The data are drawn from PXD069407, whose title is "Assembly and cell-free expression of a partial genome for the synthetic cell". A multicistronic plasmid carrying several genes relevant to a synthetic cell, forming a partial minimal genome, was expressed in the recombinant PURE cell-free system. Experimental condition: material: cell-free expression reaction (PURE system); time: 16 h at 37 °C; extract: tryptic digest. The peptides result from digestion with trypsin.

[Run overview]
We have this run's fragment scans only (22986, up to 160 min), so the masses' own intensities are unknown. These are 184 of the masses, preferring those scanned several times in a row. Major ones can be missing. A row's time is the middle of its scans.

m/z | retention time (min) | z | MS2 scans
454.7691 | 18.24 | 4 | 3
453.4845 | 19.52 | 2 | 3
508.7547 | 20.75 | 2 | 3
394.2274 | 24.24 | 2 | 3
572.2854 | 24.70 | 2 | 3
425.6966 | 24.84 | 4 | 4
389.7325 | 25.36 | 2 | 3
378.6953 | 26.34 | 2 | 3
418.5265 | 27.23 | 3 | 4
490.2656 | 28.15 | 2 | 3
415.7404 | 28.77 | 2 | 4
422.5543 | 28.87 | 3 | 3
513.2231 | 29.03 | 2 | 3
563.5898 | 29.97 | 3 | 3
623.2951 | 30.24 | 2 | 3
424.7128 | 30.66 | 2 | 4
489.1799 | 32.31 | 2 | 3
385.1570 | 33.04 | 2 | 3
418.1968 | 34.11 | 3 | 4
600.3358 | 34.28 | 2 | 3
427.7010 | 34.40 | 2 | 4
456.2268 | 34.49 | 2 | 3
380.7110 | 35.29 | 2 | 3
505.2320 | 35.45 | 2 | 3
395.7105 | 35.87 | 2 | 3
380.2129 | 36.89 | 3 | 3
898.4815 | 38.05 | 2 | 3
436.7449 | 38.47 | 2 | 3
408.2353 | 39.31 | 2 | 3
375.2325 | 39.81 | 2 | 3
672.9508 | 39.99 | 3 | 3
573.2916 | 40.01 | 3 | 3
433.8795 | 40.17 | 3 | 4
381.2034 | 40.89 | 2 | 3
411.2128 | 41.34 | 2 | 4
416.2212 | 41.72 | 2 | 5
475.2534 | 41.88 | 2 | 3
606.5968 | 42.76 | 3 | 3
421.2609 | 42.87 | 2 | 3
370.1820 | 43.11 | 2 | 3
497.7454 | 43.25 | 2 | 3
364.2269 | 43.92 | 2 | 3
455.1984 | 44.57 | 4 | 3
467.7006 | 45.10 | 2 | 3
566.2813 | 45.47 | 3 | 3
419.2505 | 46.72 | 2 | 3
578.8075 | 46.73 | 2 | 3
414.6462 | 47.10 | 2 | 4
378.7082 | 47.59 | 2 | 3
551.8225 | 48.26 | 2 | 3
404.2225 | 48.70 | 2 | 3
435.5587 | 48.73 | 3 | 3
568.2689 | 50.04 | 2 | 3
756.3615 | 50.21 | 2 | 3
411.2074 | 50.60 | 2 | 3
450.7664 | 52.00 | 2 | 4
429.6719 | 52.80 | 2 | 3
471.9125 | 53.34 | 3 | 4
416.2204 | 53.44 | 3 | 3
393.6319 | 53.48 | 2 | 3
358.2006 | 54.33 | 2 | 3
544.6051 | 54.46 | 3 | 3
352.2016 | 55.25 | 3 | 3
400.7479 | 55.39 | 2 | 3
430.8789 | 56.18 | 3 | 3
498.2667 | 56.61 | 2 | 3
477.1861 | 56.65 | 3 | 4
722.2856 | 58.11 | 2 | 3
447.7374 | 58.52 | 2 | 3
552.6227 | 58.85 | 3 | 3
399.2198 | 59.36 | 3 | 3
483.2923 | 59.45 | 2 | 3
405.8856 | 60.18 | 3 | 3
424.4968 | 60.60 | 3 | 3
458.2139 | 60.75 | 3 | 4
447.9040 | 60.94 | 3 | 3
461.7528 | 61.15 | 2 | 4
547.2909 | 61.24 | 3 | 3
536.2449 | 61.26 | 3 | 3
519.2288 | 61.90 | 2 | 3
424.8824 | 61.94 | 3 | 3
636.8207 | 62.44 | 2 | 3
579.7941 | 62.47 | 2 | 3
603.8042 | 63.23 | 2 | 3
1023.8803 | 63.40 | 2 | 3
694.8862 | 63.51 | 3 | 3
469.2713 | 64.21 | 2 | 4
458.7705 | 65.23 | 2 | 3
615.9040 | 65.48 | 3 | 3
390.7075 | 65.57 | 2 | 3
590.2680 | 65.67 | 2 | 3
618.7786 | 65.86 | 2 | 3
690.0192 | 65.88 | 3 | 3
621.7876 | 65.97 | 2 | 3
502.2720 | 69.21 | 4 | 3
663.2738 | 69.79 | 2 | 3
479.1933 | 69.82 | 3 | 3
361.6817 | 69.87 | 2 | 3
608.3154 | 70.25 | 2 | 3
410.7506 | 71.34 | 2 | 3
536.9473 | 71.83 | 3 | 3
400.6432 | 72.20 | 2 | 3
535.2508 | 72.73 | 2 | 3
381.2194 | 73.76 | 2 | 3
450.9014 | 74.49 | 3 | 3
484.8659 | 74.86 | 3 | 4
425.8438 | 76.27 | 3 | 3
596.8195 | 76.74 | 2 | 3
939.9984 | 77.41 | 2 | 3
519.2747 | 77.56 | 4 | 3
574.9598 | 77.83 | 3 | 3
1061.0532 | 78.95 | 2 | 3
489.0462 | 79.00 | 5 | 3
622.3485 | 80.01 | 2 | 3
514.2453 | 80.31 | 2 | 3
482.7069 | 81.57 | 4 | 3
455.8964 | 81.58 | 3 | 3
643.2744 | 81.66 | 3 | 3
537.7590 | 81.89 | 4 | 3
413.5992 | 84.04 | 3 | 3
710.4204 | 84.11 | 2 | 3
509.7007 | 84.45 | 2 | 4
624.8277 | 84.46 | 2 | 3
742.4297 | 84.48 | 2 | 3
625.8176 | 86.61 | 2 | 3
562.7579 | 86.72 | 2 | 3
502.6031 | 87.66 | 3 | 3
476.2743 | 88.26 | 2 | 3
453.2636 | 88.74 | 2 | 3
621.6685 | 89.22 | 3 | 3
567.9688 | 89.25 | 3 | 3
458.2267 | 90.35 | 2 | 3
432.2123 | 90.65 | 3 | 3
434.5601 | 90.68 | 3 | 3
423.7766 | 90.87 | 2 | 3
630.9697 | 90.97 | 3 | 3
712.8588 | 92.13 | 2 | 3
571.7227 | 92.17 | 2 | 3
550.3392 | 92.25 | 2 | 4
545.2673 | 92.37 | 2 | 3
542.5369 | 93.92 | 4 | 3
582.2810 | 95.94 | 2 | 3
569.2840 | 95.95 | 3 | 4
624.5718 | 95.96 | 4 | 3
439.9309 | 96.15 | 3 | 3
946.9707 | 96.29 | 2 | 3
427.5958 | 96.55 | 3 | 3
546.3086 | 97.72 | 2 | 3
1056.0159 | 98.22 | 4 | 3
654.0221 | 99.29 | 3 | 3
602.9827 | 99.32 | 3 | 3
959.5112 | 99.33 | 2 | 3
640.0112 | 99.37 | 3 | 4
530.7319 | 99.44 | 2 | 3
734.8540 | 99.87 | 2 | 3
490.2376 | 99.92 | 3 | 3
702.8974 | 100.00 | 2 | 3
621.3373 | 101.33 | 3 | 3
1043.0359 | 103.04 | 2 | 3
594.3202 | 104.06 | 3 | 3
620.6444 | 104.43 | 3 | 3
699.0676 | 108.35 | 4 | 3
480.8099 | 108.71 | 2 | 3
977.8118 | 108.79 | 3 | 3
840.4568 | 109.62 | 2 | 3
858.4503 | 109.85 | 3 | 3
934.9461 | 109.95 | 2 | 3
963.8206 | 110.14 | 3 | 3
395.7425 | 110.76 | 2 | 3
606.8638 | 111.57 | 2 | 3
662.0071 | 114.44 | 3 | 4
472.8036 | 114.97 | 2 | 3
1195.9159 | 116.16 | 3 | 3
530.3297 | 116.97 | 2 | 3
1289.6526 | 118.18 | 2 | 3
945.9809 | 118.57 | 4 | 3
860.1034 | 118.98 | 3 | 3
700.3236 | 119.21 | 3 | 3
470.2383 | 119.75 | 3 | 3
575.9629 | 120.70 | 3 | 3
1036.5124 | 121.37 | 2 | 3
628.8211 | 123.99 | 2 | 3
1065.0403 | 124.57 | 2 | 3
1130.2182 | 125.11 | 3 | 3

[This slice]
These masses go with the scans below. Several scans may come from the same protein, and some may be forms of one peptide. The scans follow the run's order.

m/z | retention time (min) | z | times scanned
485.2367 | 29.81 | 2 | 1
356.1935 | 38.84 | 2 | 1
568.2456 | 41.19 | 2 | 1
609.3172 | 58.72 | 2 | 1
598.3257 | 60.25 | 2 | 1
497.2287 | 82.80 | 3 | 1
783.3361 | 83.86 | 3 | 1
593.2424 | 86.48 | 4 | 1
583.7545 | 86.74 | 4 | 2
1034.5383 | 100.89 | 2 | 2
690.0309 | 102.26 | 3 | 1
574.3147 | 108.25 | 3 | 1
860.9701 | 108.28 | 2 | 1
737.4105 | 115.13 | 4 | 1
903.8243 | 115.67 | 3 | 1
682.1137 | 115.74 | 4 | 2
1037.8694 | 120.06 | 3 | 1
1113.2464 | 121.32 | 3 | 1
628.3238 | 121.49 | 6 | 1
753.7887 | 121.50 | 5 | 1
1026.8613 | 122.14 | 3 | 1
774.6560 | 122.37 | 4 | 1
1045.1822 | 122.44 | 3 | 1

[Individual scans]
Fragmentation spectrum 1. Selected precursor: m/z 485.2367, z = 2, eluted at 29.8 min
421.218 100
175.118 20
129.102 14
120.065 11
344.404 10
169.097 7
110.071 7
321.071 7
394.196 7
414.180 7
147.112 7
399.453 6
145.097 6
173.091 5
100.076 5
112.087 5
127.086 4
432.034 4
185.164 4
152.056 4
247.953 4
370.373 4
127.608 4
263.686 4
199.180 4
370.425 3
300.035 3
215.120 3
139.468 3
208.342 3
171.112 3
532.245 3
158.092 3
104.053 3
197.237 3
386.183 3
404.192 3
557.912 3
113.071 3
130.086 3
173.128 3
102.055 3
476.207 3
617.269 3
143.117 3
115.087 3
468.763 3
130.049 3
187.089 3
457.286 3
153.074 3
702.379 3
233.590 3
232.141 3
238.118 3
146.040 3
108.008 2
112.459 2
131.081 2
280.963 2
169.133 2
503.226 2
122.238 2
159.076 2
Peaks accounted for: no ion series assigned
Assignment: none found

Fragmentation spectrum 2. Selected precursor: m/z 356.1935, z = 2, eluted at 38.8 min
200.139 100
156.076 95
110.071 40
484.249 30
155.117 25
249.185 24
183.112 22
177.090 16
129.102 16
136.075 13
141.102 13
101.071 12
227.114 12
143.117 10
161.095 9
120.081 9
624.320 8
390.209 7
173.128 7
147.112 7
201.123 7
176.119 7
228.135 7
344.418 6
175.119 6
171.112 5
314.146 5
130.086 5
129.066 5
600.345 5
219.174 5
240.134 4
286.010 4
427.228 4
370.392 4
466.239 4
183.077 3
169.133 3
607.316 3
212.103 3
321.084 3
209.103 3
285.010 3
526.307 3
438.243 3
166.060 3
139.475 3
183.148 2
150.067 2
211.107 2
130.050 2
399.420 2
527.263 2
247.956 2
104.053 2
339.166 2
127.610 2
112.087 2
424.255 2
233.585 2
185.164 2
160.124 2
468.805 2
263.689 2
Peaks accounted for:
| m/z | ion |
|---|---|
| 200.14 | a2 |
| 156.08 | y1 |
| 110.07 | imm H |
| 484.25 | y5 |
| 183.11 | internal-IS-H2O |
| 227.11 | y2 |
| 143.12 | internal-IG-CO |
| 173.13 | internal-IS-CO |
| 201.12 | internal-IS |
| 228.14 | b2 |
| 171.11 | internal-IG |
| 314.15 | y3 |
| 427.23 | y4 |
| 466.24 | y5-H2O |
| 209.10 | y2-H2O |
| 211.11 | b2-NH3 |
Assignment: NIGISAH
Confidence in the match: secure
Protein: Elongation factor G (fusA, P0A6N0, Escherichia coli)

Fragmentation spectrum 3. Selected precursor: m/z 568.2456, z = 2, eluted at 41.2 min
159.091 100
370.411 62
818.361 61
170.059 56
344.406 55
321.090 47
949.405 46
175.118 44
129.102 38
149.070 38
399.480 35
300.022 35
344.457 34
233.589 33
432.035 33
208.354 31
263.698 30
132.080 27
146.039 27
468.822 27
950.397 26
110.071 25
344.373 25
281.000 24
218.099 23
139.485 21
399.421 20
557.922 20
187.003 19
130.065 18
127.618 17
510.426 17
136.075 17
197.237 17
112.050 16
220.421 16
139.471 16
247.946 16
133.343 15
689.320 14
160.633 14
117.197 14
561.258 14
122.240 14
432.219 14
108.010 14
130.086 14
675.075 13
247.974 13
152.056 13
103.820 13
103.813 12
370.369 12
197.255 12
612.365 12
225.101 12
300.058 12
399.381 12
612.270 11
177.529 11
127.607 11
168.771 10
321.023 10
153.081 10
Peaks accounted for:
| m/z | ion |
|---|---|
| 159.09 | imm W |
| 818.36 | y6 |
| 949.41 | y7 |
| 175.12 | y1 |
| 689.32 | y5 |
| 561.26 | y4 |
| 432.22 | y3 |
Assignment: WMEQEQER
Confidence in the match: secure
Protein: Elongation factor G (fusA, P0A6N0, Escherichia coli)

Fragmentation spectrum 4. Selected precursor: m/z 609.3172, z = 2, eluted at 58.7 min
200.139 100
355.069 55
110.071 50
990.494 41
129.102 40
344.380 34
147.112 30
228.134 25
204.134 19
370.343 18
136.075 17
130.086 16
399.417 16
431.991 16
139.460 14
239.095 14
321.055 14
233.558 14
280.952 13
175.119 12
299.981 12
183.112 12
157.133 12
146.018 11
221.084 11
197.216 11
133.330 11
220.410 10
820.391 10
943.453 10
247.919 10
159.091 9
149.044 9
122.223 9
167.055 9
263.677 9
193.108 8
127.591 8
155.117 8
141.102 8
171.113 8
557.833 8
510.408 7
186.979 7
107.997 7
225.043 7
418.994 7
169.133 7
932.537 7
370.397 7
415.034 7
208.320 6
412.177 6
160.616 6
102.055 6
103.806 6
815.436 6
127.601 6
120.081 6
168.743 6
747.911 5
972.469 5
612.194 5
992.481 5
Relative to scan 2, the neutral mass is about 506.25 Da heavier. The peaks in common include scan 2's b2. Shifted by that mass: that scan's y3 to 820.39 (y8 here), y5 to 990.49 (y10 here).
Peaks accounted for:
| m/z | ion |
|---|---|
| 200.14 | a2 |
| 110.07 | imm H |
| 990.49 | y10 |
| 129.10 | y1-H2O |
| 147.11 | y1 |
| 228.13 | b2 |
| 204.13 | y2 |
| 130.09 | y1-NH3 |
| 820.39 | y8 |
| 943.45 | b9 |
| 412.18 | y4 |
| 972.47 | y10-H2O |
Assignment: NIGISAHIDAGK and a sodium ion in place of a proton (+21.982 Da), position not fixed by the fragments
Confidence in the match: probable
Protein: Elongation factor G (fusA, P0A6N0, Escherichia coli)

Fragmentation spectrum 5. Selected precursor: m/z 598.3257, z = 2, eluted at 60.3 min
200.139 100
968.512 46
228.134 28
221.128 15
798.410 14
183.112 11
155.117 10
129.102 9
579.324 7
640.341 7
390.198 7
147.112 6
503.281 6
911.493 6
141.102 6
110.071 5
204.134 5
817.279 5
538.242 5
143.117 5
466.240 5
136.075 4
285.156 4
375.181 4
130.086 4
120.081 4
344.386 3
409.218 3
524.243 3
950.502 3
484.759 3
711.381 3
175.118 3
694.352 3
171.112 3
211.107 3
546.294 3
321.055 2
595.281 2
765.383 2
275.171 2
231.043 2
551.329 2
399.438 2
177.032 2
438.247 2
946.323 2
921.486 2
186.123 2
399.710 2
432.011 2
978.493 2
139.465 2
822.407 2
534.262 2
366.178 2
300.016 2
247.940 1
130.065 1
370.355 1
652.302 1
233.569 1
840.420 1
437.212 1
Compared with scan 4, the neutral mass is about 21.98 Da lighter. The peaks in common include scan 4's b2, y1 and y2. Moved by the same mass: scan 4's b9 to 921.49, y4 to 390.20, y8 to 798.41, y10 to 968.51.
Peaks accounted for:
| m/z | ion |
|---|---|
| 200.14 | a2 |
| 968.51 | y10 |
| 228.13 | b2 |
| 798.41 | y8 |
| 129.10 | y1-H2O |
| 640.34 | y6 |
| 390.20 | y4 |
| 147.11 | y1 |
| 503.28 | y5 |
| 911.49 | y9 |
| 110.07 | imm H |
| 204.13 | y2 |
| 143.12 | internal-IG-CO |
| 285.16 | b3 |
| 130.09 | y1-NH3 |
| 409.22 | internal-ISAH |
| 950.50 | y10-H2O |
| 484.76 | y10^2 |
| 711.38 | y7 |
| 694.35 | y7-NH3 |
| 171.11 | internal-IG |
| 211.11 | b2-NH3 |
| 275.17 | y3 |
| 921.49 | b9 |
| 186.12 | y2-H2O |
| 399.71 | y8^2 |
| 366.18 | internal-HID |
| 437.21 | internal-AHID |
Assignment: NIGISAHIDAGK
Confidence in the match: secure
Protein: Elongation factor G (fusA, P0A6N0, Escherichia coli)

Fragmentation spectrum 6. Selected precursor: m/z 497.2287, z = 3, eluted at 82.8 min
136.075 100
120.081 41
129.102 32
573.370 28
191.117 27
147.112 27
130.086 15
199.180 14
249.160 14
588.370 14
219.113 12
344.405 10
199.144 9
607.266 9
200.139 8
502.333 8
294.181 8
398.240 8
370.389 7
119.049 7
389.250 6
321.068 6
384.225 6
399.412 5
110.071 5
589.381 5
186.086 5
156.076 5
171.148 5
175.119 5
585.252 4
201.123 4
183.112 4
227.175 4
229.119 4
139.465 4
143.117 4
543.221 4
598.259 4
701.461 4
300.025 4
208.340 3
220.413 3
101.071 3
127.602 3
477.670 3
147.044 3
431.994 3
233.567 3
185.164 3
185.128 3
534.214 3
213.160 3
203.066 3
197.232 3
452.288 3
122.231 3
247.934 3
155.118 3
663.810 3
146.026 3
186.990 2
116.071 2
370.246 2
Peaks accounted for:
| m/z | ion |
|---|---|
| 136.08 | imm Y |
| 129.10 | y1-H2O |
| 147.11 | y1 |
| 130.09 | y1-NH3 |
| 249.16 | a2 |
| 607.27 | y11^2 |
| 598.26 | y11-H2O^2 |
| 663.81 | y12^2 |
Assignment: YLGGEELTEAEIK plus a calcium ion in place of two protons (+37.947 Da), site not determined
Confidence in the match: outside chance
Protein: Elongation factor G (fusA, P0A6N0, Escherichia coli), if the peptide is right

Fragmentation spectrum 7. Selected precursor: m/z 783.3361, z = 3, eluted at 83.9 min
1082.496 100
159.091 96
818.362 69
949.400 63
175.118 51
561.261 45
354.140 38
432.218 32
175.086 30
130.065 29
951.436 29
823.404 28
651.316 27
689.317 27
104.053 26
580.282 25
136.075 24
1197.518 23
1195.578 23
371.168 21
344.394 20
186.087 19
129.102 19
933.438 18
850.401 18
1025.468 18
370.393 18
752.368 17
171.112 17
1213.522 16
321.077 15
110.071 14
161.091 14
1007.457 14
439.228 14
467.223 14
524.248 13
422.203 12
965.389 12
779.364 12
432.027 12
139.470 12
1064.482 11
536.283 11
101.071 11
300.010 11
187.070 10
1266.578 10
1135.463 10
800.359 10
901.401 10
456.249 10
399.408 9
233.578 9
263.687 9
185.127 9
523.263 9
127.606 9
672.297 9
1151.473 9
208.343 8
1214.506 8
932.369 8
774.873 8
Peaks accounted for:
| m/z | ion |
|---|---|
| 1082.50 | b11 |
| 159.09 | imm W |
| 818.36 | y6 |
| 175.12 | y1 |
| 561.26 | y4 |
| 432.22 | y3 |
| 689.32 | y5 |
| 104.05 | imm M |
| 1197.52 | b12 |
| 933.44 | b10-H2O |
| 850.40 | b9 |
| 171.11 | b2 |
| 110.07 | imm H |
| 467.22 | b10-H2O^2 |
| 965.39 | y7 |
| 779.36 | b8 |
| 1064.48 | b11-H2O |
| 536.28 | b5 |
| 101.07 | imm Q |
| 187.07 | internal-GE |
| 800.36 | y6-H2O |
| 901.40 | y7-CH4SO |
| 672.30 | y5-NH3 |
| 1151.47 | y8 |
Assignment: IGEVHDGAATMDWM[Oxidation]EQEQER
Confidence in the match: uncertain
Competing matches: IGEVHDGAATM[Oxidation]DWMEQEQER (outside chance); IGEVHDGAATMDW[Oxidation]MEQEQER (outside chance)
Protein: Elongation factor G (fusA, P0A6N0, Escherichia coli)

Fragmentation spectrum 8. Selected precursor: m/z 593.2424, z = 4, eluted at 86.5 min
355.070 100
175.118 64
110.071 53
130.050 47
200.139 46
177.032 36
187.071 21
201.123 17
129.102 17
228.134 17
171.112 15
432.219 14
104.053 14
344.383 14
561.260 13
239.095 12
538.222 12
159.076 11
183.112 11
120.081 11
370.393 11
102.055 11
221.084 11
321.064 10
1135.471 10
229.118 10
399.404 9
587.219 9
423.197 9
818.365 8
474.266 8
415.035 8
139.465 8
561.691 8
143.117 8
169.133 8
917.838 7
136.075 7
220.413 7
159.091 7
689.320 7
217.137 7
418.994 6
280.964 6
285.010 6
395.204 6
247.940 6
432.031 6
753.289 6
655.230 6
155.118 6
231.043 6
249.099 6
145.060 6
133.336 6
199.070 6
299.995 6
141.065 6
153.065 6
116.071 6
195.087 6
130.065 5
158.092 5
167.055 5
Peaks accounted for:
| m/z | ion |
|---|---|
| 175.12 | y1 |
| 110.07 | imm H |
| 171.11 | b2 |
| 432.22 | y3 |
| 104.05 | imm M |
| 561.26 | y4 |
| 102.06 | imm E |
| 1135.47 | y8 |
| 423.20 | internal-GEVH |
| 818.37 | y6 |
| 143.12 | a2 |
| 917.84 | y15^2 |
| 159.09 | imm W |
| 689.32 | y5 |
| 158.09 | y1-NH3 |
Assignment: IGEVHDGAATMDWMEQEQER with a calcium ion in place of two protons (+37.947 Da); the site is not settled
Confidence in the match: uncertain
Protein: Elongation factor G (fusA, P0A6N0, Escherichia coli), if the peptide is right

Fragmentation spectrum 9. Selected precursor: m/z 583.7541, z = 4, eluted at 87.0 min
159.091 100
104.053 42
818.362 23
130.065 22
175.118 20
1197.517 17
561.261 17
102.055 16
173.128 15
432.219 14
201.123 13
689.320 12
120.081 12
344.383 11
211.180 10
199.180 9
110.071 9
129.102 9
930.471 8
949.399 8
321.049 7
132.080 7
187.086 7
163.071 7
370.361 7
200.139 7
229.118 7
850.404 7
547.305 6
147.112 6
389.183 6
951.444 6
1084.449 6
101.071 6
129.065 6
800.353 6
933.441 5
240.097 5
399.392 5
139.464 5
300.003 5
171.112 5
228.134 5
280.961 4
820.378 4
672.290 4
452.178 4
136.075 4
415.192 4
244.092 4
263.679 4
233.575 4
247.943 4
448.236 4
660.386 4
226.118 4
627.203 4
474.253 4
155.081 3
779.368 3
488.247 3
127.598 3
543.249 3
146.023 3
Relative to scan 3, this peptide measures about 1196.51 Da heavier. Shared peaks include scan 3's y1, y3, y4, y5, y6 and y7.
Peaks accounted for:
| m/z | ion |
|---|---|
| 159.09 | imm W |
| 104.05 | imm M |
| 818.36 | y6 |
| 175.12 | y1 |
| 1197.52 | b12 |
| 561.26 | y4 |
| 102.06 | imm E |
| 432.22 | y3 |
| 201.12 | internal-EV-CO |
| 689.32 | y5 |
| 110.07 | imm H |
| 949.40 | y7 |
| 229.12 | internal-EV |
| 850.40 | b9 |
| 951.44 | b10 |
| 101.07 | imm Q |
| 129.07 | internal-GA |
| 800.35 | y6-H2O |
| 933.44 | b10-H2O |
| 171.11 | b2 |
| 672.29 | y5-NH3 |
| 415.19 | y3-NH3 |
| 244.09 | internal-DGA |
| 779.37 | b8 |
| 543.25 | y4-H2O |
Assignment: IGEVHDGAATMDWMEQEQER
Confidence in the match: secure
Protein: Elongation factor G (fusA, P0A6N0, Escherichia coli)

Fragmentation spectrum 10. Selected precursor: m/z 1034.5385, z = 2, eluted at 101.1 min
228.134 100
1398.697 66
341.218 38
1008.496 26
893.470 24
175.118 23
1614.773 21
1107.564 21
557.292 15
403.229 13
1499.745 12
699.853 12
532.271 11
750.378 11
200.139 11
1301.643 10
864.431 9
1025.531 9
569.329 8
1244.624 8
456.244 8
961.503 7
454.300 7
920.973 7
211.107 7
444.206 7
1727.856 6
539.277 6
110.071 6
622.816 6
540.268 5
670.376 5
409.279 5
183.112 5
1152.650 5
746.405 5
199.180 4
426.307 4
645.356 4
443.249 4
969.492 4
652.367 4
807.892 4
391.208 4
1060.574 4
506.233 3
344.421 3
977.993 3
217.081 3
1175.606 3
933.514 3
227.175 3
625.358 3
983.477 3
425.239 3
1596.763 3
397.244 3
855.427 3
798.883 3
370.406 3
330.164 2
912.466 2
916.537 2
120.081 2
Peaks accounted for:
| m/z | ion |
|---|---|
| 228.13 | b2 |
| 1398.70 | y12 |
| 341.22 | b3 |
| 1008.50 | y8 |
| 893.47 | y7 |
| 175.12 | y1 |
| 1614.77 | y14 |
| 1107.56 | y9 |
| 403.23 | y3 |
| 1499.75 | y13 |
| 699.85 | y12^2 |
| 532.27 | y4 |
| 750.38 | y13^2 |
| 200.14 | a2 |
| 1301.64 | y11 |
| 864.43 | y15^2 |
| 1025.53 | precursor-H2O^2 |
| 569.33 | b5 |
| 1244.62 | y10 |
| 456.24 | internal-NIID |
| 961.50 | b9 |
| 454.30 | b4 |
| 920.97 | y16^2 |
| 211.11 | b2-NH3 |
| 1727.86 | y15 |
| 110.07 | imm H |
| 622.82 | y10^2 |
| 670.38 | b6 |
| 746.41 | y6 |
| 199.18 | internal-II-CO |
| 426.31 | a4 |
| 645.36 | y5 |
| 443.25 | internal-IIDT |
| 652.37 | b6-H2O |
| 807.89 | y14^2 |
| 391.21 | internal-PGHV |
| 1060.57 | b10 |
| 506.23 | internal-PGHVD |
| 977.99 | y17^2 |
| 217.08 | internal-DT |
| 1175.61 | b11 |
| 933.51 | a9 |
| 227.18 | internal-II |
| 1596.76 | y14-H2O |
| 855.43 | y15-H2O^2 |
| 798.88 | y14-H2O^2 |
| 330.16 | internal-IDT |
| 912.47 | y16-NH3^2 |
| 120.08 | imm F |
Assignment: INIIDTPGHVDFTIEVER
Confidence in the match: secure
Protein: Elongation factor G (fusA, P0A6N0, Escherichia coli)

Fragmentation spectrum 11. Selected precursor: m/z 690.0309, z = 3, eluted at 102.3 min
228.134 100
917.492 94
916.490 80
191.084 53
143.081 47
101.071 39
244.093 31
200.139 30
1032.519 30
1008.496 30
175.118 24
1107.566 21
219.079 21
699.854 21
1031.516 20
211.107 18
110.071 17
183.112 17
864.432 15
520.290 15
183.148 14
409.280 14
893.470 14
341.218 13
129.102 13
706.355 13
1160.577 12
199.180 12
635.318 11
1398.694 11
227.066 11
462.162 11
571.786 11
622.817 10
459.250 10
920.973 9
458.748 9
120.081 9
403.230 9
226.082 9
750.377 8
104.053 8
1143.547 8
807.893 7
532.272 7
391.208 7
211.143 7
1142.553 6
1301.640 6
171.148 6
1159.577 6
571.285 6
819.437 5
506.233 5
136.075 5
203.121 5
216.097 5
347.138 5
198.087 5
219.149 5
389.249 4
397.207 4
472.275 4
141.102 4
Same neutral mass as scan 10, in a different charge state. Shared peaks include scan 10's y10^2, y11, y12, y12^2, y13^2, y14^2, y15^2 and y16^2.
Peaks accounted for:
| m/z | ion |
|---|---|
| 228.13 | b2 |
| 200.14 | a2 |
| 1008.50 | y8 |
| 175.12 | y1 |
| 1107.57 | y9 |
| 699.85 | y12^2 |
| 211.11 | b2-NH3 |
| 110.07 | imm H |
| 864.43 | y15^2 |
| 893.47 | y7 |
| 341.22 | b3 |
| 1398.69 | y12 |
| 622.82 | y10^2 |
| 920.97 | y16^2 |
| 120.08 | imm F |
| 403.23 | y3 |
| 750.38 | y13^2 |
| 807.89 | y14^2 |
| 532.27 | y4 |
| 391.21 | internal-PGHV |
| 1301.64 | y11 |
| 506.23 | internal-PGHVD |
Assignment: INIIDTPGHVDFTIEVER
Confidence in the match: secure
Protein: Elongation factor G (fusA, P0A6N0, Escherichia coli)
Probable second peptide in the scan: SMQDPIADMLTR, 2+, precursor 689.33. Ions: b2 219.08, b3 347.14, y3 389.25, b4 462.16, y4 520.29, y5 635.32, y6 706.36, y7 819.44, y8 916.49, y9 1031.52, y10 1159.58

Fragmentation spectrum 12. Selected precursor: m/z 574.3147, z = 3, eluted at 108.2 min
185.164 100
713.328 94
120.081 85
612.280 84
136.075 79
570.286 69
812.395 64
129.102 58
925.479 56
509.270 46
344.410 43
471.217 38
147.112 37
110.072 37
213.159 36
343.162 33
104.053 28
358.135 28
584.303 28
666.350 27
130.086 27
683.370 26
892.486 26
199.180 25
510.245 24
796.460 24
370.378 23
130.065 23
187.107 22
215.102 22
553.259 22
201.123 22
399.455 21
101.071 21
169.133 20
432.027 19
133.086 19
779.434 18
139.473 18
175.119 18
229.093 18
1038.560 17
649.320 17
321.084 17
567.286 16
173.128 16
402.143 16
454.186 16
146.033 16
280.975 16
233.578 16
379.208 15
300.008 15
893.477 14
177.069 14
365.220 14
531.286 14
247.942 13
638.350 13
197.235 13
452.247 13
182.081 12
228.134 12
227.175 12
Peaks accounted for:
| m/z | ion |
|---|---|
| 185.16 | a2 |
| 713.33 | y7 |
| 120.08 | imm F |
| 612.28 | y6 |
| 570.29 | b5 |
| 812.40 | y8 |
| 129.10 | y1-H2O |
| 925.48 | y9 |
| 509.27 | y5 |
| 471.22 | internal-LNNE |
| 147.11 | y1 |
| 213.16 | b2 |
| 358.14 | internal-NNE |
| 666.35 | b6-NH3 |
| 130.09 | y1-NH3 |
| 683.37 | b6 |
| 199.18 | internal-II-CO |
| 796.46 | b7 |
| 553.26 | b5-NH3 |
| 201.12 | internal-VT |
| 779.43 | b7-NH3 |
| 229.09 | internal-NN |
| 1038.56 | y10 |
| 173.13 | internal-VT-CO |
| 365.22 | y3 |
| 452.25 | y4 |
| 228.13 | internal-LN |
| 227.18 | internal-II |
Assignment: VLNNEIILVTCGSAFK
Confidence in the match: secure
Protein: Elongation factor G (fusA, P0A6N0, Escherichia coli)

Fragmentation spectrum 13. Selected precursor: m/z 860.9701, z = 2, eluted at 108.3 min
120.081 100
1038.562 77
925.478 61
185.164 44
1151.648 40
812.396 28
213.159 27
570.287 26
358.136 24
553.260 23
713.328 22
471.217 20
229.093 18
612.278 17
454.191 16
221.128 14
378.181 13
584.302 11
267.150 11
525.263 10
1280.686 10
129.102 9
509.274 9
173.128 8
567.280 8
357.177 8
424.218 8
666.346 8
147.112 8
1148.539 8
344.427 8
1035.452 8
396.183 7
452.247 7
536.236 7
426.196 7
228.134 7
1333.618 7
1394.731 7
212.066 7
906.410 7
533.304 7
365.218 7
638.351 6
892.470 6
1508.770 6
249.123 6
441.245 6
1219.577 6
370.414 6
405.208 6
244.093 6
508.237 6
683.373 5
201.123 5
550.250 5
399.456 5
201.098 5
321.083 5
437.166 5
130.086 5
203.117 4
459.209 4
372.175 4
Same neutral mass as scan 12, in a different charge state and at about the same time. The peaks in common include that scan's y3, y4, y5, y6, y7, y8, y9 and y10.
Peaks accounted for:
| m/z | ion |
|---|---|
| 120.08 | imm F |
| 1038.56 | y10 |
| 925.48 | y9 |
| 185.16 | a2 |
| 1151.65 | y11 |
| 812.40 | y8 |
| 213.16 | b2 |
| 570.29 | b5 |
| 358.14 | internal-NNE |
| 553.26 | b5-NH3 |
| 713.33 | y7 |
| 471.22 | internal-LNNE |
| 229.09 | internal-NN |
| 612.28 | y6 |
| 1280.69 | y12 |
| 129.10 | y1-H2O |
| 509.27 | y5 |
| 173.13 | internal-VT-CO |
| 357.18 | internal-NEI |
| 424.22 | b4-NH3 |
| 666.35 | b6-NH3 |
| 147.11 | y1 |
| 452.25 | y4 |
| 228.13 | internal-LN |
| 1394.73 | y13 |
| 365.22 | y3 |
| 1508.77 | y14 |
| 441.25 | b4 |
| 244.09 | internal-NE |
| 683.37 | b6 |
| 201.12 | internal-VT |
| 201.10 | internal-NN-CO |
| 130.09 | y1-NH3 |
Assignment: VLNNEIILVTCGSAFK
Confidence in the match: secure
Protein: Elongation factor G (fusA, P0A6N0, Escherichia coli)
Probable second peptide in the scan: FFTFMSIEEINALEEEDKNSGK, 3+, precursor 860.07. Ions: y4 405.21, y5 533.30, y8 906.41, y9 1035.45, y10 1148.54, y11 1219.58, y12 1333.62

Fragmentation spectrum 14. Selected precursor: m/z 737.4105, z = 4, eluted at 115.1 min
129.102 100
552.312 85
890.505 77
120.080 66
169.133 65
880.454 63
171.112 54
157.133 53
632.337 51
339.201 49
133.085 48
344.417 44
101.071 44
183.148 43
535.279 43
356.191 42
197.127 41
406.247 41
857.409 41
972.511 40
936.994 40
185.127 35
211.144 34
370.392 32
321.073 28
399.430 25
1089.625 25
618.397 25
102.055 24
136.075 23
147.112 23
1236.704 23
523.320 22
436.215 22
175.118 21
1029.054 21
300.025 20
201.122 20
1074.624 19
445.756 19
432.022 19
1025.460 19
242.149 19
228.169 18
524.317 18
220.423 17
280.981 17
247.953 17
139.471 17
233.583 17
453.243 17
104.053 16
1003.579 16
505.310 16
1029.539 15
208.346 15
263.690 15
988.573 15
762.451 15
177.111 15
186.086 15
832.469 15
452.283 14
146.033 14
Peaks accounted for:
| m/z | ion |
|---|---|
| 129.10 | y1-H2O |
| 552.31 | b6 |
| 890.51 | b9 |
| 120.08 | imm F |
| 169.13 | internal-PV-CO |
| 880.45 | y16^2 |
| 171.11 | b2 |
| 157.13 | internal-LA-CO |
| 632.34 | b7-NH3 |
| 339.20 | internal-PLQ |
| 101.07 | imm Q |
| 183.15 | internal-PL-CO |
| 535.28 | b6-NH3 |
| 356.19 | b4 |
| 197.13 | internal-PV |
| 406.25 | y3 |
| 972.51 | y18^2 |
| 936.99 | y17^2 |
| 185.13 | internal-LA |
| 211.14 | internal-PL |
| 1089.63 | y10 |
| 618.40 | y5 |
| 102.06 | imm E |
| 147.11 | y1 |
| 1236.70 | y11 |
| 523.32 | internal-PLQLA |
| 436.22 | b5-NH3 |
| 1029.05 | y19^2 |
| 1074.62 | b11 |
| 242.15 | b3 |
| 228.17 | internal-VK |
| 524.32 | a6 |
| 453.24 | b5 |
| 104.05 | imm M |
| 1003.58 | b10 |
| 505.31 | y4 |
| 988.57 | y9 |
| 762.45 | b8 |
| 186.09 | internal-AN |
| 452.28 | internal-PLQL |
Assignment: LGANPVPLQLAIGAEEHFTGVVDLVKMK
Confidence in the match: secure
Protein: Elongation factor G (fusA, P0A6N0, Escherichia coli)

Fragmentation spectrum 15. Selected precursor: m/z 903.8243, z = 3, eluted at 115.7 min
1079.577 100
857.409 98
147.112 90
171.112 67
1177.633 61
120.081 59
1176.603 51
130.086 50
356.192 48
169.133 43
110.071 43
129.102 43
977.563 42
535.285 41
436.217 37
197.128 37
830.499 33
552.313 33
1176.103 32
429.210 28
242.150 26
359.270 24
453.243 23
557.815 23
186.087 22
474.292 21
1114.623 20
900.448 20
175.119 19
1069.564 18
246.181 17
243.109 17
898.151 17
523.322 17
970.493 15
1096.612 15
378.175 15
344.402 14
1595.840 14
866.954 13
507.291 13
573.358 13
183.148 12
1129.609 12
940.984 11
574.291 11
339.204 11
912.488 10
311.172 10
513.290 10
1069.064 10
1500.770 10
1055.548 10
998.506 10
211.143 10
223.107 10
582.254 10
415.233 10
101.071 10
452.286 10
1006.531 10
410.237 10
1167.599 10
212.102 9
Peaks accounted for: no ion series assigned
Assignment: no confident match

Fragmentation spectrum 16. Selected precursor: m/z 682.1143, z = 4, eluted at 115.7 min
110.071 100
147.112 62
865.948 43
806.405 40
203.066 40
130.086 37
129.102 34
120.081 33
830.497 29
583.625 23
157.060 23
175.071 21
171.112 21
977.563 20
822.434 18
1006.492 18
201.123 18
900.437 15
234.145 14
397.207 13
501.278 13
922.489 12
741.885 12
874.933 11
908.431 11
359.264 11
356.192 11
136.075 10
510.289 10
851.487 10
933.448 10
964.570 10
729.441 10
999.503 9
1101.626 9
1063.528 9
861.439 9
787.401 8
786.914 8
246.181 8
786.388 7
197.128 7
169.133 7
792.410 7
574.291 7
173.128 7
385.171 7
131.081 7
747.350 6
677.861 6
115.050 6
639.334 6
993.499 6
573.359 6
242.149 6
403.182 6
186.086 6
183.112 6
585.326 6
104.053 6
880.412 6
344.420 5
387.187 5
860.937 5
Peaks accounted for:
| m/z | ion |
|---|---|
| 110.07 | imm H |
| 147.11 | y1 |
| 130.09 | y1-NH3 |
| 129.10 | y1-H2O |
| 120.08 | imm F |
| 830.50 | y8 |
| 171.11 | b2 |
| 977.56 | y9 |
| 874.93 | b17^2 |
| 359.26 | y3 |
| 356.19 | b4 |
| 729.44 | y7 |
| 246.18 | y2 |
| 197.13 | internal-PV |
| 169.13 | internal-PV-CO |
| 677.86 | precursor-NH3^4 |
| 573.36 | y5 |
| 242.15 | b3 |
| 186.09 | internal-AN |
Assignment: LGANPVPLQLAIGAEEHFTGVVDLVK plus a potassium ion in place of a proton (+37.956 Da), site not determined
Confidence in the match: uncertain
Protein: Elongation factor G (fusA, P0A6N0, Escherichia coli), if the peptide is right

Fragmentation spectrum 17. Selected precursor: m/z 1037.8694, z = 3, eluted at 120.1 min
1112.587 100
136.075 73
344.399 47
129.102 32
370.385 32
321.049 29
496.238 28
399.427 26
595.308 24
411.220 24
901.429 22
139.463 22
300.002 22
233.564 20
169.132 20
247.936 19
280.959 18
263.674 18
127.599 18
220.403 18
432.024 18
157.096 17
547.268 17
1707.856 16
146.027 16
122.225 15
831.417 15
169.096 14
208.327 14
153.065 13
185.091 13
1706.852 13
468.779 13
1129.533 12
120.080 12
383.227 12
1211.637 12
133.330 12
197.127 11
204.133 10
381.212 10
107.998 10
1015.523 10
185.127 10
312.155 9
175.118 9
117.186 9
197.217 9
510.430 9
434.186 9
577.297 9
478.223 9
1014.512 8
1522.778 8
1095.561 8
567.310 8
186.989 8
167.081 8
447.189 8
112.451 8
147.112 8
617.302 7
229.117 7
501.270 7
Peaks accounted for:
| m/z | ion |
|---|---|
| 1112.59 | y11 |
| 136.08 | imm Y |
| 129.10 | a2 |
| 496.24 | internal-PSPVD |
| 595.31 | internal-PSPVDV |
| 411.22 | internal-PVDV |
| 901.43 | b9 |
| 157.10 | b2 |
| 547.27 | y5 |
| 831.42 | y8 |
| 204.13 | y2 |
| 381.21 | internal-PSPV |
| 1015.52 | y10 |
| 312.16 | internal-PVD |
| 434.19 | y4 |
| 1014.51 | b10 |
| 1095.56 | y11-NH3 |
| 447.19 | internal-AM[Oxidation]LD |
| 147.11 | y1 |
Assignment: GVQAM[Oxidation]LDAVIDYLPSPVDVPAINGILDDGK
Confidence in the match: probable
Protein: Elongation factor G (fusA, P0A6N0, Escherichia coli)

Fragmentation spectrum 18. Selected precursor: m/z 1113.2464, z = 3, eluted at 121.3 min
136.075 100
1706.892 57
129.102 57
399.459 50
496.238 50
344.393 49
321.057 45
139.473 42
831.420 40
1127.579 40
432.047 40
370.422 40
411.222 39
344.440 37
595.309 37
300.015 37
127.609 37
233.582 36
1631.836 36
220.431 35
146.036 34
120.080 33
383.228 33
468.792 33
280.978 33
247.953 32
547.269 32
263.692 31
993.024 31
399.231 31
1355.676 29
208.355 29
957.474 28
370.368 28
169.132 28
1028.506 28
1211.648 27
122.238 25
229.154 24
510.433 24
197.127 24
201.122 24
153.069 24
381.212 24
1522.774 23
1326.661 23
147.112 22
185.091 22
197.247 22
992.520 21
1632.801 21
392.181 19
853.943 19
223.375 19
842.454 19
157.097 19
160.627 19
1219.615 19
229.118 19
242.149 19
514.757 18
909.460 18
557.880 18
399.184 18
Against scan 17, the neutral mass is about 226.13 Da heavier. The peaks in common include scan 17's y1, y5 and y8. Moved by the same mass: scan 17's b9 to 1127.58 (b11 here).
Peaks accounted for:
| m/z | ion |
|---|---|
| 136.08 | imm Y |
| 1706.89 | y17 |
| 129.10 | y1-H2O |
| 496.24 | internal-PSPVD |
| 831.42 | y8 |
| 1127.58 | b11 |
| 411.22 | internal-PVDV |
| 1631.84 | b15 |
| 547.27 | y5 |
| 399.23 | b4 |
| 1355.68 | b13 |
| 957.47 | b9 |
| 1028.51 | b10 |
| 1211.65 | y12 |
| 381.21 | internal-PSPV |
| 1522.77 | y15 |
| 1326.66 | y13 |
| 147.11 | y1 |
| 392.18 | internal-IDY |
| 853.94 | y17^2 |
| 842.45 | b8 |
| 514.76 | b10^2 |
| 399.18 | internal-SPVD |
Assignment: NKGVQAMLDAVIDYLPSPVDVPAINGILDDGK
Confidence in the match: probable
Protein: Elongation factor G (fusA, P0A6N0, Escherichia coli)

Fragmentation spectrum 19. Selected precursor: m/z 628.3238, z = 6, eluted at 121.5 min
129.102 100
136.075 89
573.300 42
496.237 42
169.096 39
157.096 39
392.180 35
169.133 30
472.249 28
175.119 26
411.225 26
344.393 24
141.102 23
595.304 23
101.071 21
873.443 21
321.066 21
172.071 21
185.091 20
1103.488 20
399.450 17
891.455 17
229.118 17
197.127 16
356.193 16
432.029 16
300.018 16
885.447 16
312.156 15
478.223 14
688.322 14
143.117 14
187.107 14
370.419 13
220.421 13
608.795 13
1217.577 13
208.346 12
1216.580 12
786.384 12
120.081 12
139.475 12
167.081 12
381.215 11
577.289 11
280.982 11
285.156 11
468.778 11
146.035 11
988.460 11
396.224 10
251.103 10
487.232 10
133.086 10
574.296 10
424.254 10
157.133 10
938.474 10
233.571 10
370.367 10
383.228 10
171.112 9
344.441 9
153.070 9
Peaks accounted for:
| m/z | ion |
|---|---|
| 129.10 | a2 |
| 136.08 | imm Y |
| 573.30 | y5 |
| 496.24 | internal-PSPVD |
| 169.10 | internal-PA |
| 157.10 | b2 |
| 392.18 | internal-IDY |
| 169.13 | internal-PV-CO |
| 472.25 | y4 |
| 175.12 | y1 |
| 411.23 | internal-PVDV |
| 141.10 | internal-PA-CO |
| 595.30 | internal-PSPVDV |
| 101.07 | imm Q |
| 873.44 | y8 |
| 172.07 | internal-NG |
| 185.09 | internal-PS |
| 1103.49 | y10 |
| 891.46 | y17^2 |
| 229.12 | internal-LD |
| 197.13 | internal-PV |
| 356.19 | b4 |
| 885.45 | b9 |
| 312.16 | internal-PVD |
| 688.32 | y6 |
| 143.12 | internal-AV-CO |
| 608.80 | y11^2 |
| 1217.58 | y11+i |
| 1216.58 | y11 |
| 786.38 | b8 |
| 167.08 | internal-PS-H2O |
| 381.22 | internal-PSPV |
| 285.16 | b3 |
| 988.46 | y9 |
| 396.22 | internal-PAIN |
| 487.23 | b5 |
| 171.11 | internal-AV |
Assignment: GVQAMLDAVIDYLPSPVDVPAINGILDDGKDTPAER
Confidence in the match: probable
Protein: Elongation factor G (fusA, P0A6N0, Escherichia coli)

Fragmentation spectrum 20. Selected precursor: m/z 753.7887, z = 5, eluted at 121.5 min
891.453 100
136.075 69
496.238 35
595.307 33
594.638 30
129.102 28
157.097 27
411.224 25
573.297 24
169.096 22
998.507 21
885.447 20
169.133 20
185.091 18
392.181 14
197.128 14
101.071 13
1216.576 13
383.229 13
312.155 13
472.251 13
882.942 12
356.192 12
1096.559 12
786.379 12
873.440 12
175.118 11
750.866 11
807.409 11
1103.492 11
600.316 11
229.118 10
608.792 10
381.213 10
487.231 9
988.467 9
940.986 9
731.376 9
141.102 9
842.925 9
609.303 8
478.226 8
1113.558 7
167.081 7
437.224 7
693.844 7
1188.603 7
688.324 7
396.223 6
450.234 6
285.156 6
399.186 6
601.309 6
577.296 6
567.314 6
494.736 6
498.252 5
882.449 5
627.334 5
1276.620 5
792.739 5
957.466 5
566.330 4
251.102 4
The same neutral mass as scan 19, in a different charge state and at about the same time. Shared peaks include scan 19's y5, y6, y8, y9, y10, y11, y11^2 and y17^2.
Peaks accounted for:
| m/z | ion |
|---|---|
| 891.45 | y17^2 |
| 136.08 | imm Y |
| 496.24 | internal-PSPVD |
| 595.31 | internal-PSPVDV |
| 594.64 | y17^3 |
| 129.10 | a2 |
| 157.10 | b2 |
| 411.22 | internal-PVDV |
| 573.30 | y5 |
| 169.10 | internal-PA |
| 998.51 | y19^2 |
| 885.45 | b9 |
| 169.13 | internal-PV-CO |
| 185.09 | internal-PS |
| 392.18 | internal-IDY |
| 197.13 | internal-PV |
| 101.07 | imm Q |
| 1216.58 | y11 |
| 312.16 | internal-PVD |
| 472.25 | y4 |
| 882.94 | y17-NH3^2 |
| 356.19 | b4 |
| 1096.56 | y21^2 |
| 786.38 | b8 |
| 873.44 | y8 |
| 175.12 | y1 |
| 750.87 | y14^2 |
| 807.41 | y15^2 |
| 1103.49 | y10 |
| 600.32 | b6 |
| 229.12 | internal-LD |
| 608.79 | y11^2 |
| 381.21 | internal-PSPV |
| 487.23 | b5 |
| 988.47 | y9 |
| 940.99 | y18^2 |
| 731.38 | y21^3 |
| 141.10 | internal-PA-CO |
| 842.93 | y16^2 |
| 1113.56 | b11 |
| 167.08 | internal-PS-H2O |
| 437.22 | y8^2 |
| 693.84 | y13^2 |
| 1188.60 | y23^2 |
| 688.32 | y6 |
| 396.22 | internal-PAIN |
| 285.16 | b3 |
| 399.19 | internal-SPVD |
| 494.74 | y9^2 |
| 882.45 | y17-H2O^2 |
| 1276.62 | b12 |
| 792.74 | y23^3 |
| 566.33 | internal-PAINGI |
Assignment: GVQAMLDAVIDYLPSPVDVPAINGILDDGKDTPAER
Confidence in the match: secure
Protein: Elongation factor G (fusA, P0A6N0, Escherichia coli)

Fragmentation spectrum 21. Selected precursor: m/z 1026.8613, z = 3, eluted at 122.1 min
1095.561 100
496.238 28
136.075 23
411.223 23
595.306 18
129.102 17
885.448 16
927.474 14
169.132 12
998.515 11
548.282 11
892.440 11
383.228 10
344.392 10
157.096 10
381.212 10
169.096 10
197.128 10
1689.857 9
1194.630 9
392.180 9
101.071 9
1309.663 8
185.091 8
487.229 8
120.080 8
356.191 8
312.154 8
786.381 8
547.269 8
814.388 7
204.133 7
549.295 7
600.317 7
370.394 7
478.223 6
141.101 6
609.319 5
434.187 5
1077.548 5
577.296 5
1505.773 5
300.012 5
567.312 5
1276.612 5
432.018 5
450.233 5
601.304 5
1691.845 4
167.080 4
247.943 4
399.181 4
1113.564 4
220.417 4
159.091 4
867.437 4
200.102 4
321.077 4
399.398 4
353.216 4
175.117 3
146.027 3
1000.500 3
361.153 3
Against scan 17, the neutral mass is about 33.02 Da lighter. Shared peaks include scan 17's b2, y2, y4 and y5.
Peaks accounted for:
| m/z | ion |
|---|---|
| 1095.56 | y11 |
| 496.24 | internal-PSPVD |
| 136.08 | imm Y |
| 411.22 | internal-PVDV |
| 595.31 | internal-PSPVDV |
| 129.10 | a2 |
| 885.45 | b9 |
| 927.47 | y9 |
| 169.13 | internal-PV-CO |
| 998.52 | b10 |
| 548.28 | y11^2 |
| 157.10 | b2 |
| 381.21 | internal-PSPV |
| 169.10 | internal-PA |
| 197.13 | internal-PV |
| 1689.86 | y17 |
| 1194.63 | y12 |
| 392.18 | internal-IDY |
| 101.07 | imm Q |
| 1309.66 | y13 |
| 185.09 | internal-PS |
| 487.23 | b5 |
| 356.19 | b4 |
| 312.15 | internal-PVD |
| 786.38 | b8 |
| 547.27 | y5 |
| 814.39 | y8 |
| 204.13 | y2 |
| 600.32 | b6 |
| 141.10 | internal-PA-CO |
| 434.19 | y4 |
| 1077.55 | y11-H2O |
| 1505.77 | y15 |
| 1276.61 | b12 |
| 167.08 | internal-PS-H2O |
| 399.18 | y8-NH3^2 |
| 1113.56 | b11 |
| 867.44 | b9-H2O |
| 200.10 | internal-QA |
Assignment: GVQAMLDAVIDYLPSPVDVPAIN[Ammonia-loss]GILDDGK
Confidence in the match: favoured
Protein: Elongation factor G (fusA, P0A6N0, Escherichia coli), if the peptide is right

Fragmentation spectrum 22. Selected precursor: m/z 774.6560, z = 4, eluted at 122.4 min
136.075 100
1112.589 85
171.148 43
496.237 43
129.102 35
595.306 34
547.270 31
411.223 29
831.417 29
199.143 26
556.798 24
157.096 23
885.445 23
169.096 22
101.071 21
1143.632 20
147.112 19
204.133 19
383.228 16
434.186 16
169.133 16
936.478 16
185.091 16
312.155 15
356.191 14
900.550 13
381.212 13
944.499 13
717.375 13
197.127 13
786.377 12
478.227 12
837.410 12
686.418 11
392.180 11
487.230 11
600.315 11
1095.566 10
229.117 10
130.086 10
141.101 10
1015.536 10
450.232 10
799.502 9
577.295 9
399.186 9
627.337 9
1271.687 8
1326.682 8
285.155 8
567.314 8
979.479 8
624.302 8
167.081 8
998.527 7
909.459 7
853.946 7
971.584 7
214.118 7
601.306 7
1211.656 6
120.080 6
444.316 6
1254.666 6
Compared with scan 17, this peptide measures about 15.99 Da lighter. Shared peaks include that scan's b2, y1, y2, y4, y5, y8, y10 and y11. Moved by the same mass: that scan's b9 to 885.45, b10 to 998.53.
Peaks accounted for:
| m/z | ion |
|---|---|
| 136.08 | imm Y |
| 1112.59 | y11 |
| 496.24 | internal-PSPVD |
| 129.10 | a2 |
| 595.31 | internal-PSPVDV |
| 547.27 | y5 |
| 411.22 | internal-PVDV |
| 831.42 | y8 |
| 556.80 | y11^2 |
| 157.10 | b2 |
| 885.45 | b9 |
| 169.10 | internal-PA |
| 101.07 | imm Q |
| 147.11 | y1 |
| 204.13 | y2 |
| 434.19 | y4 |
| 169.13 | internal-PV-CO |
| 185.09 | internal-PS |
| 312.16 | internal-PVD |
| 356.19 | b4 |
| 381.21 | internal-PSPV |
| 944.50 | y9 |
| 717.38 | y7 |
| 197.13 | internal-PV |
| 786.38 | b8 |
| 392.18 | internal-IDY |
| 487.23 | b5 |
| 600.32 | b6 |
| 229.12 | internal-LD |
| 130.09 | y1-NH3 |
| 141.10 | internal-PA-CO |
| 1015.54 | y10 |
| 399.19 | internal-SPVD |
| 1326.68 | y13 |
| 285.16 | b3 |
| 167.08 | internal-PS-H2O |
| 998.53 | b10 |
| 853.95 | y17^2 |
| 1211.66 | y12 |
Assignment: GVQAMLDAVIDYLPSPVDVPAINGILDDGK
Confidence in the match: secure
Protein: Elongation factor G (fusA, P0A6N0, Escherichia coli)
Probable second peptide in the scan: VVYDFVNVIQGDATLNQALIK, 3+, precursor 774.09. Ions: b2 199.14, y4 444.32, b5 624.30, y6 686.42, y7 799.50, b7 837.41, y8 900.55, b8 936.48, y9 971.58, y11 1143.63, y12 1271.69

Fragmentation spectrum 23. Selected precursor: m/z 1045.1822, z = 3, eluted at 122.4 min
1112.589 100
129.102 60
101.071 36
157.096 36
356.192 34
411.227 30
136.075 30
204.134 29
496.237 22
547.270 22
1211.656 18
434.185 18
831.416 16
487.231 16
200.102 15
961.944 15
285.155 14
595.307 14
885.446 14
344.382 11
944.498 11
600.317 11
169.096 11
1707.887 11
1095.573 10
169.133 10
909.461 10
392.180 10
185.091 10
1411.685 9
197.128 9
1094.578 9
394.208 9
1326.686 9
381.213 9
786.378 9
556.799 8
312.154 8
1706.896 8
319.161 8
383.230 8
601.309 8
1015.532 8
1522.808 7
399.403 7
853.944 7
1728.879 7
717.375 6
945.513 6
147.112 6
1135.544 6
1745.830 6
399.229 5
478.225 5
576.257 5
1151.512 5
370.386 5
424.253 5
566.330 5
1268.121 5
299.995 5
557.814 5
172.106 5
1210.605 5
Against scan 22, this peptide measures about 37.93 Da heavier. Shared peaks include scan 22's y8, y9, y10, y11, y11^2, y12, y13 and y17^2.
Peaks accounted for:
| m/z | ion |
|---|---|
| 1112.59 | y11 |
| 129.10 | a2 |
| 101.07 | imm Q |
| 157.10 | b2 |
| 356.19 | b4 |
| 136.08 | imm Y |
| 204.13 | y2 |
| 496.24 | internal-PSPVD |
| 547.27 | y5 |
| 1211.66 | y12 |
| 434.19 | y4 |
| 831.42 | y8 |
| 487.23 | b5 |
| 200.10 | internal-QA |
| 285.16 | b3 |
| 595.31 | internal-PSPVDV |
| 885.45 | b9 |
| 944.50 | y9 |
| 600.32 | b6 |
| 169.10 | internal-PA |
| 1707.89 | y17+i |
| 1095.57 | y11-NH3 |
| 169.13 | internal-PV-CO |
| 185.09 | internal-PS |
| 197.13 | internal-PV |
| 1094.58 | y11-H2O |
| 1326.69 | y13 |
| 381.21 | internal-PSPV |
| 786.38 | b8 |
| 556.80 | y11^2 |
| 312.15 | internal-PVD |
| 1706.90 | y17 |
| 319.16 | y3 |
| 1015.53 | y10 |
| 1522.81 | y15 |
| 853.94 | y17^2 |
| 717.38 | y7 |
| 147.11 | y1 |
| 1151.51 | b11 |
| 566.33 | internal-PAINGI |
| 172.11 | internal-QA-CO |
Assignment: GVQAMLDAVIDYLPSPVDVPAINGILDDGK with a calcium ion in place of two protons (+37.947 Da) (unlocalised)
Confidence in the match: probable
Protein: Elongation factor G (fusA, P0A6N0, Escherichia coli)

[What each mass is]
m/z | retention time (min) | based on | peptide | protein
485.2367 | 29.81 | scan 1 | unknown | -
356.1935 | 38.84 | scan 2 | NIGISAH | fusA
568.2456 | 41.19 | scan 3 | WMEQEQER | fusA
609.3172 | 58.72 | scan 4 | NIGISAHIDAGK, carrying a sodium ion in place of a proton (+21.982 Da) at an undetermined site | fusA
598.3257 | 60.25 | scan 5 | NIGISAHIDAGK | fusA
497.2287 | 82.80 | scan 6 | YLGGEELTEAEIK plus a calcium ion in place of two protons (+37.947 Da), site not determined (only a guess) | fusA, if the peptide is right
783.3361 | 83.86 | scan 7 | IGEVHDGAATMDWM[Oxidation]EQEQER (site uncertain) | fusA
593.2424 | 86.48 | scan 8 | IGEVHDGAATMDWMEQEQER and a calcium ion in place of two protons (+37.947 Da), position not fixed by the fragments (only a guess) | fusA, if the peptide is right
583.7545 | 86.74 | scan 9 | IGEVHDGAATMDWMEQEQER | fusA
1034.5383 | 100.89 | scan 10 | INIIDTPGHVDFTIEVER | fusA
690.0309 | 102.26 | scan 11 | INIIDTPGHVDFTIEVER | fusA
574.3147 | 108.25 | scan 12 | VLNNEIILVTCGSAFK | fusA
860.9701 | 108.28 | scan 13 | VLNNEIILVTCGSAFK | fusA
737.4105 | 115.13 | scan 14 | LGANPVPLQLAIGAEEHFTGVVDLVKMK | fusA
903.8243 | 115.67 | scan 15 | unknown | -
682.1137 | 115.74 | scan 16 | LGANPVPLQLAIGAEEHFTGVVDLVK + a potassium ion in place of a proton (+37.956 Da) (site open) (only a guess) | fusA, if the peptide is right
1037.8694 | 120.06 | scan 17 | GVQAM[Oxidation]LDAVIDYLPSPVDVPAINGILDDGK | fusA
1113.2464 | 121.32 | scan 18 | NKGVQAMLDAVIDYLPSPVDVPAINGILDDGK | fusA
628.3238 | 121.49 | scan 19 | GVQAMLDAVIDYLPSPVDVPAINGILDDGKDTPAER | fusA
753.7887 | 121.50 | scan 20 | GVQAMLDAVIDYLPSPVDVPAINGILDDGKDTPAER | fusA
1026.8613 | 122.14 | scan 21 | GVQAMLDAVIDYLPSPVDVPAIN[Ammonia-loss]GILDDGK (uncertain) | fusA, if the peptide is right
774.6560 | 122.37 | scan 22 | GVQAMLDAVIDYLPSPVDVPAINGILDDGK | fusA
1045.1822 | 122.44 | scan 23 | GVQAMLDAVIDYLPSPVDVPAINGILDDGK with a calcium ion in place of two protons (+37.947 Da); the site is not settled | fusA

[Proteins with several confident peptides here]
- Scans 2, 3, 4, 5, 7, 9, 10, 11, 12, 13, 14, 17, 18, 19, 20, 22 and 23: 10 peptides of Elongation factor G (fusA, P0A6N0, Escherichia coli). These scans cover residues 12-23, 40-59, 84-101, 162-189 and 256-309 of its 704 residues. Scans 6, 8, 16 and 21 may belong here too.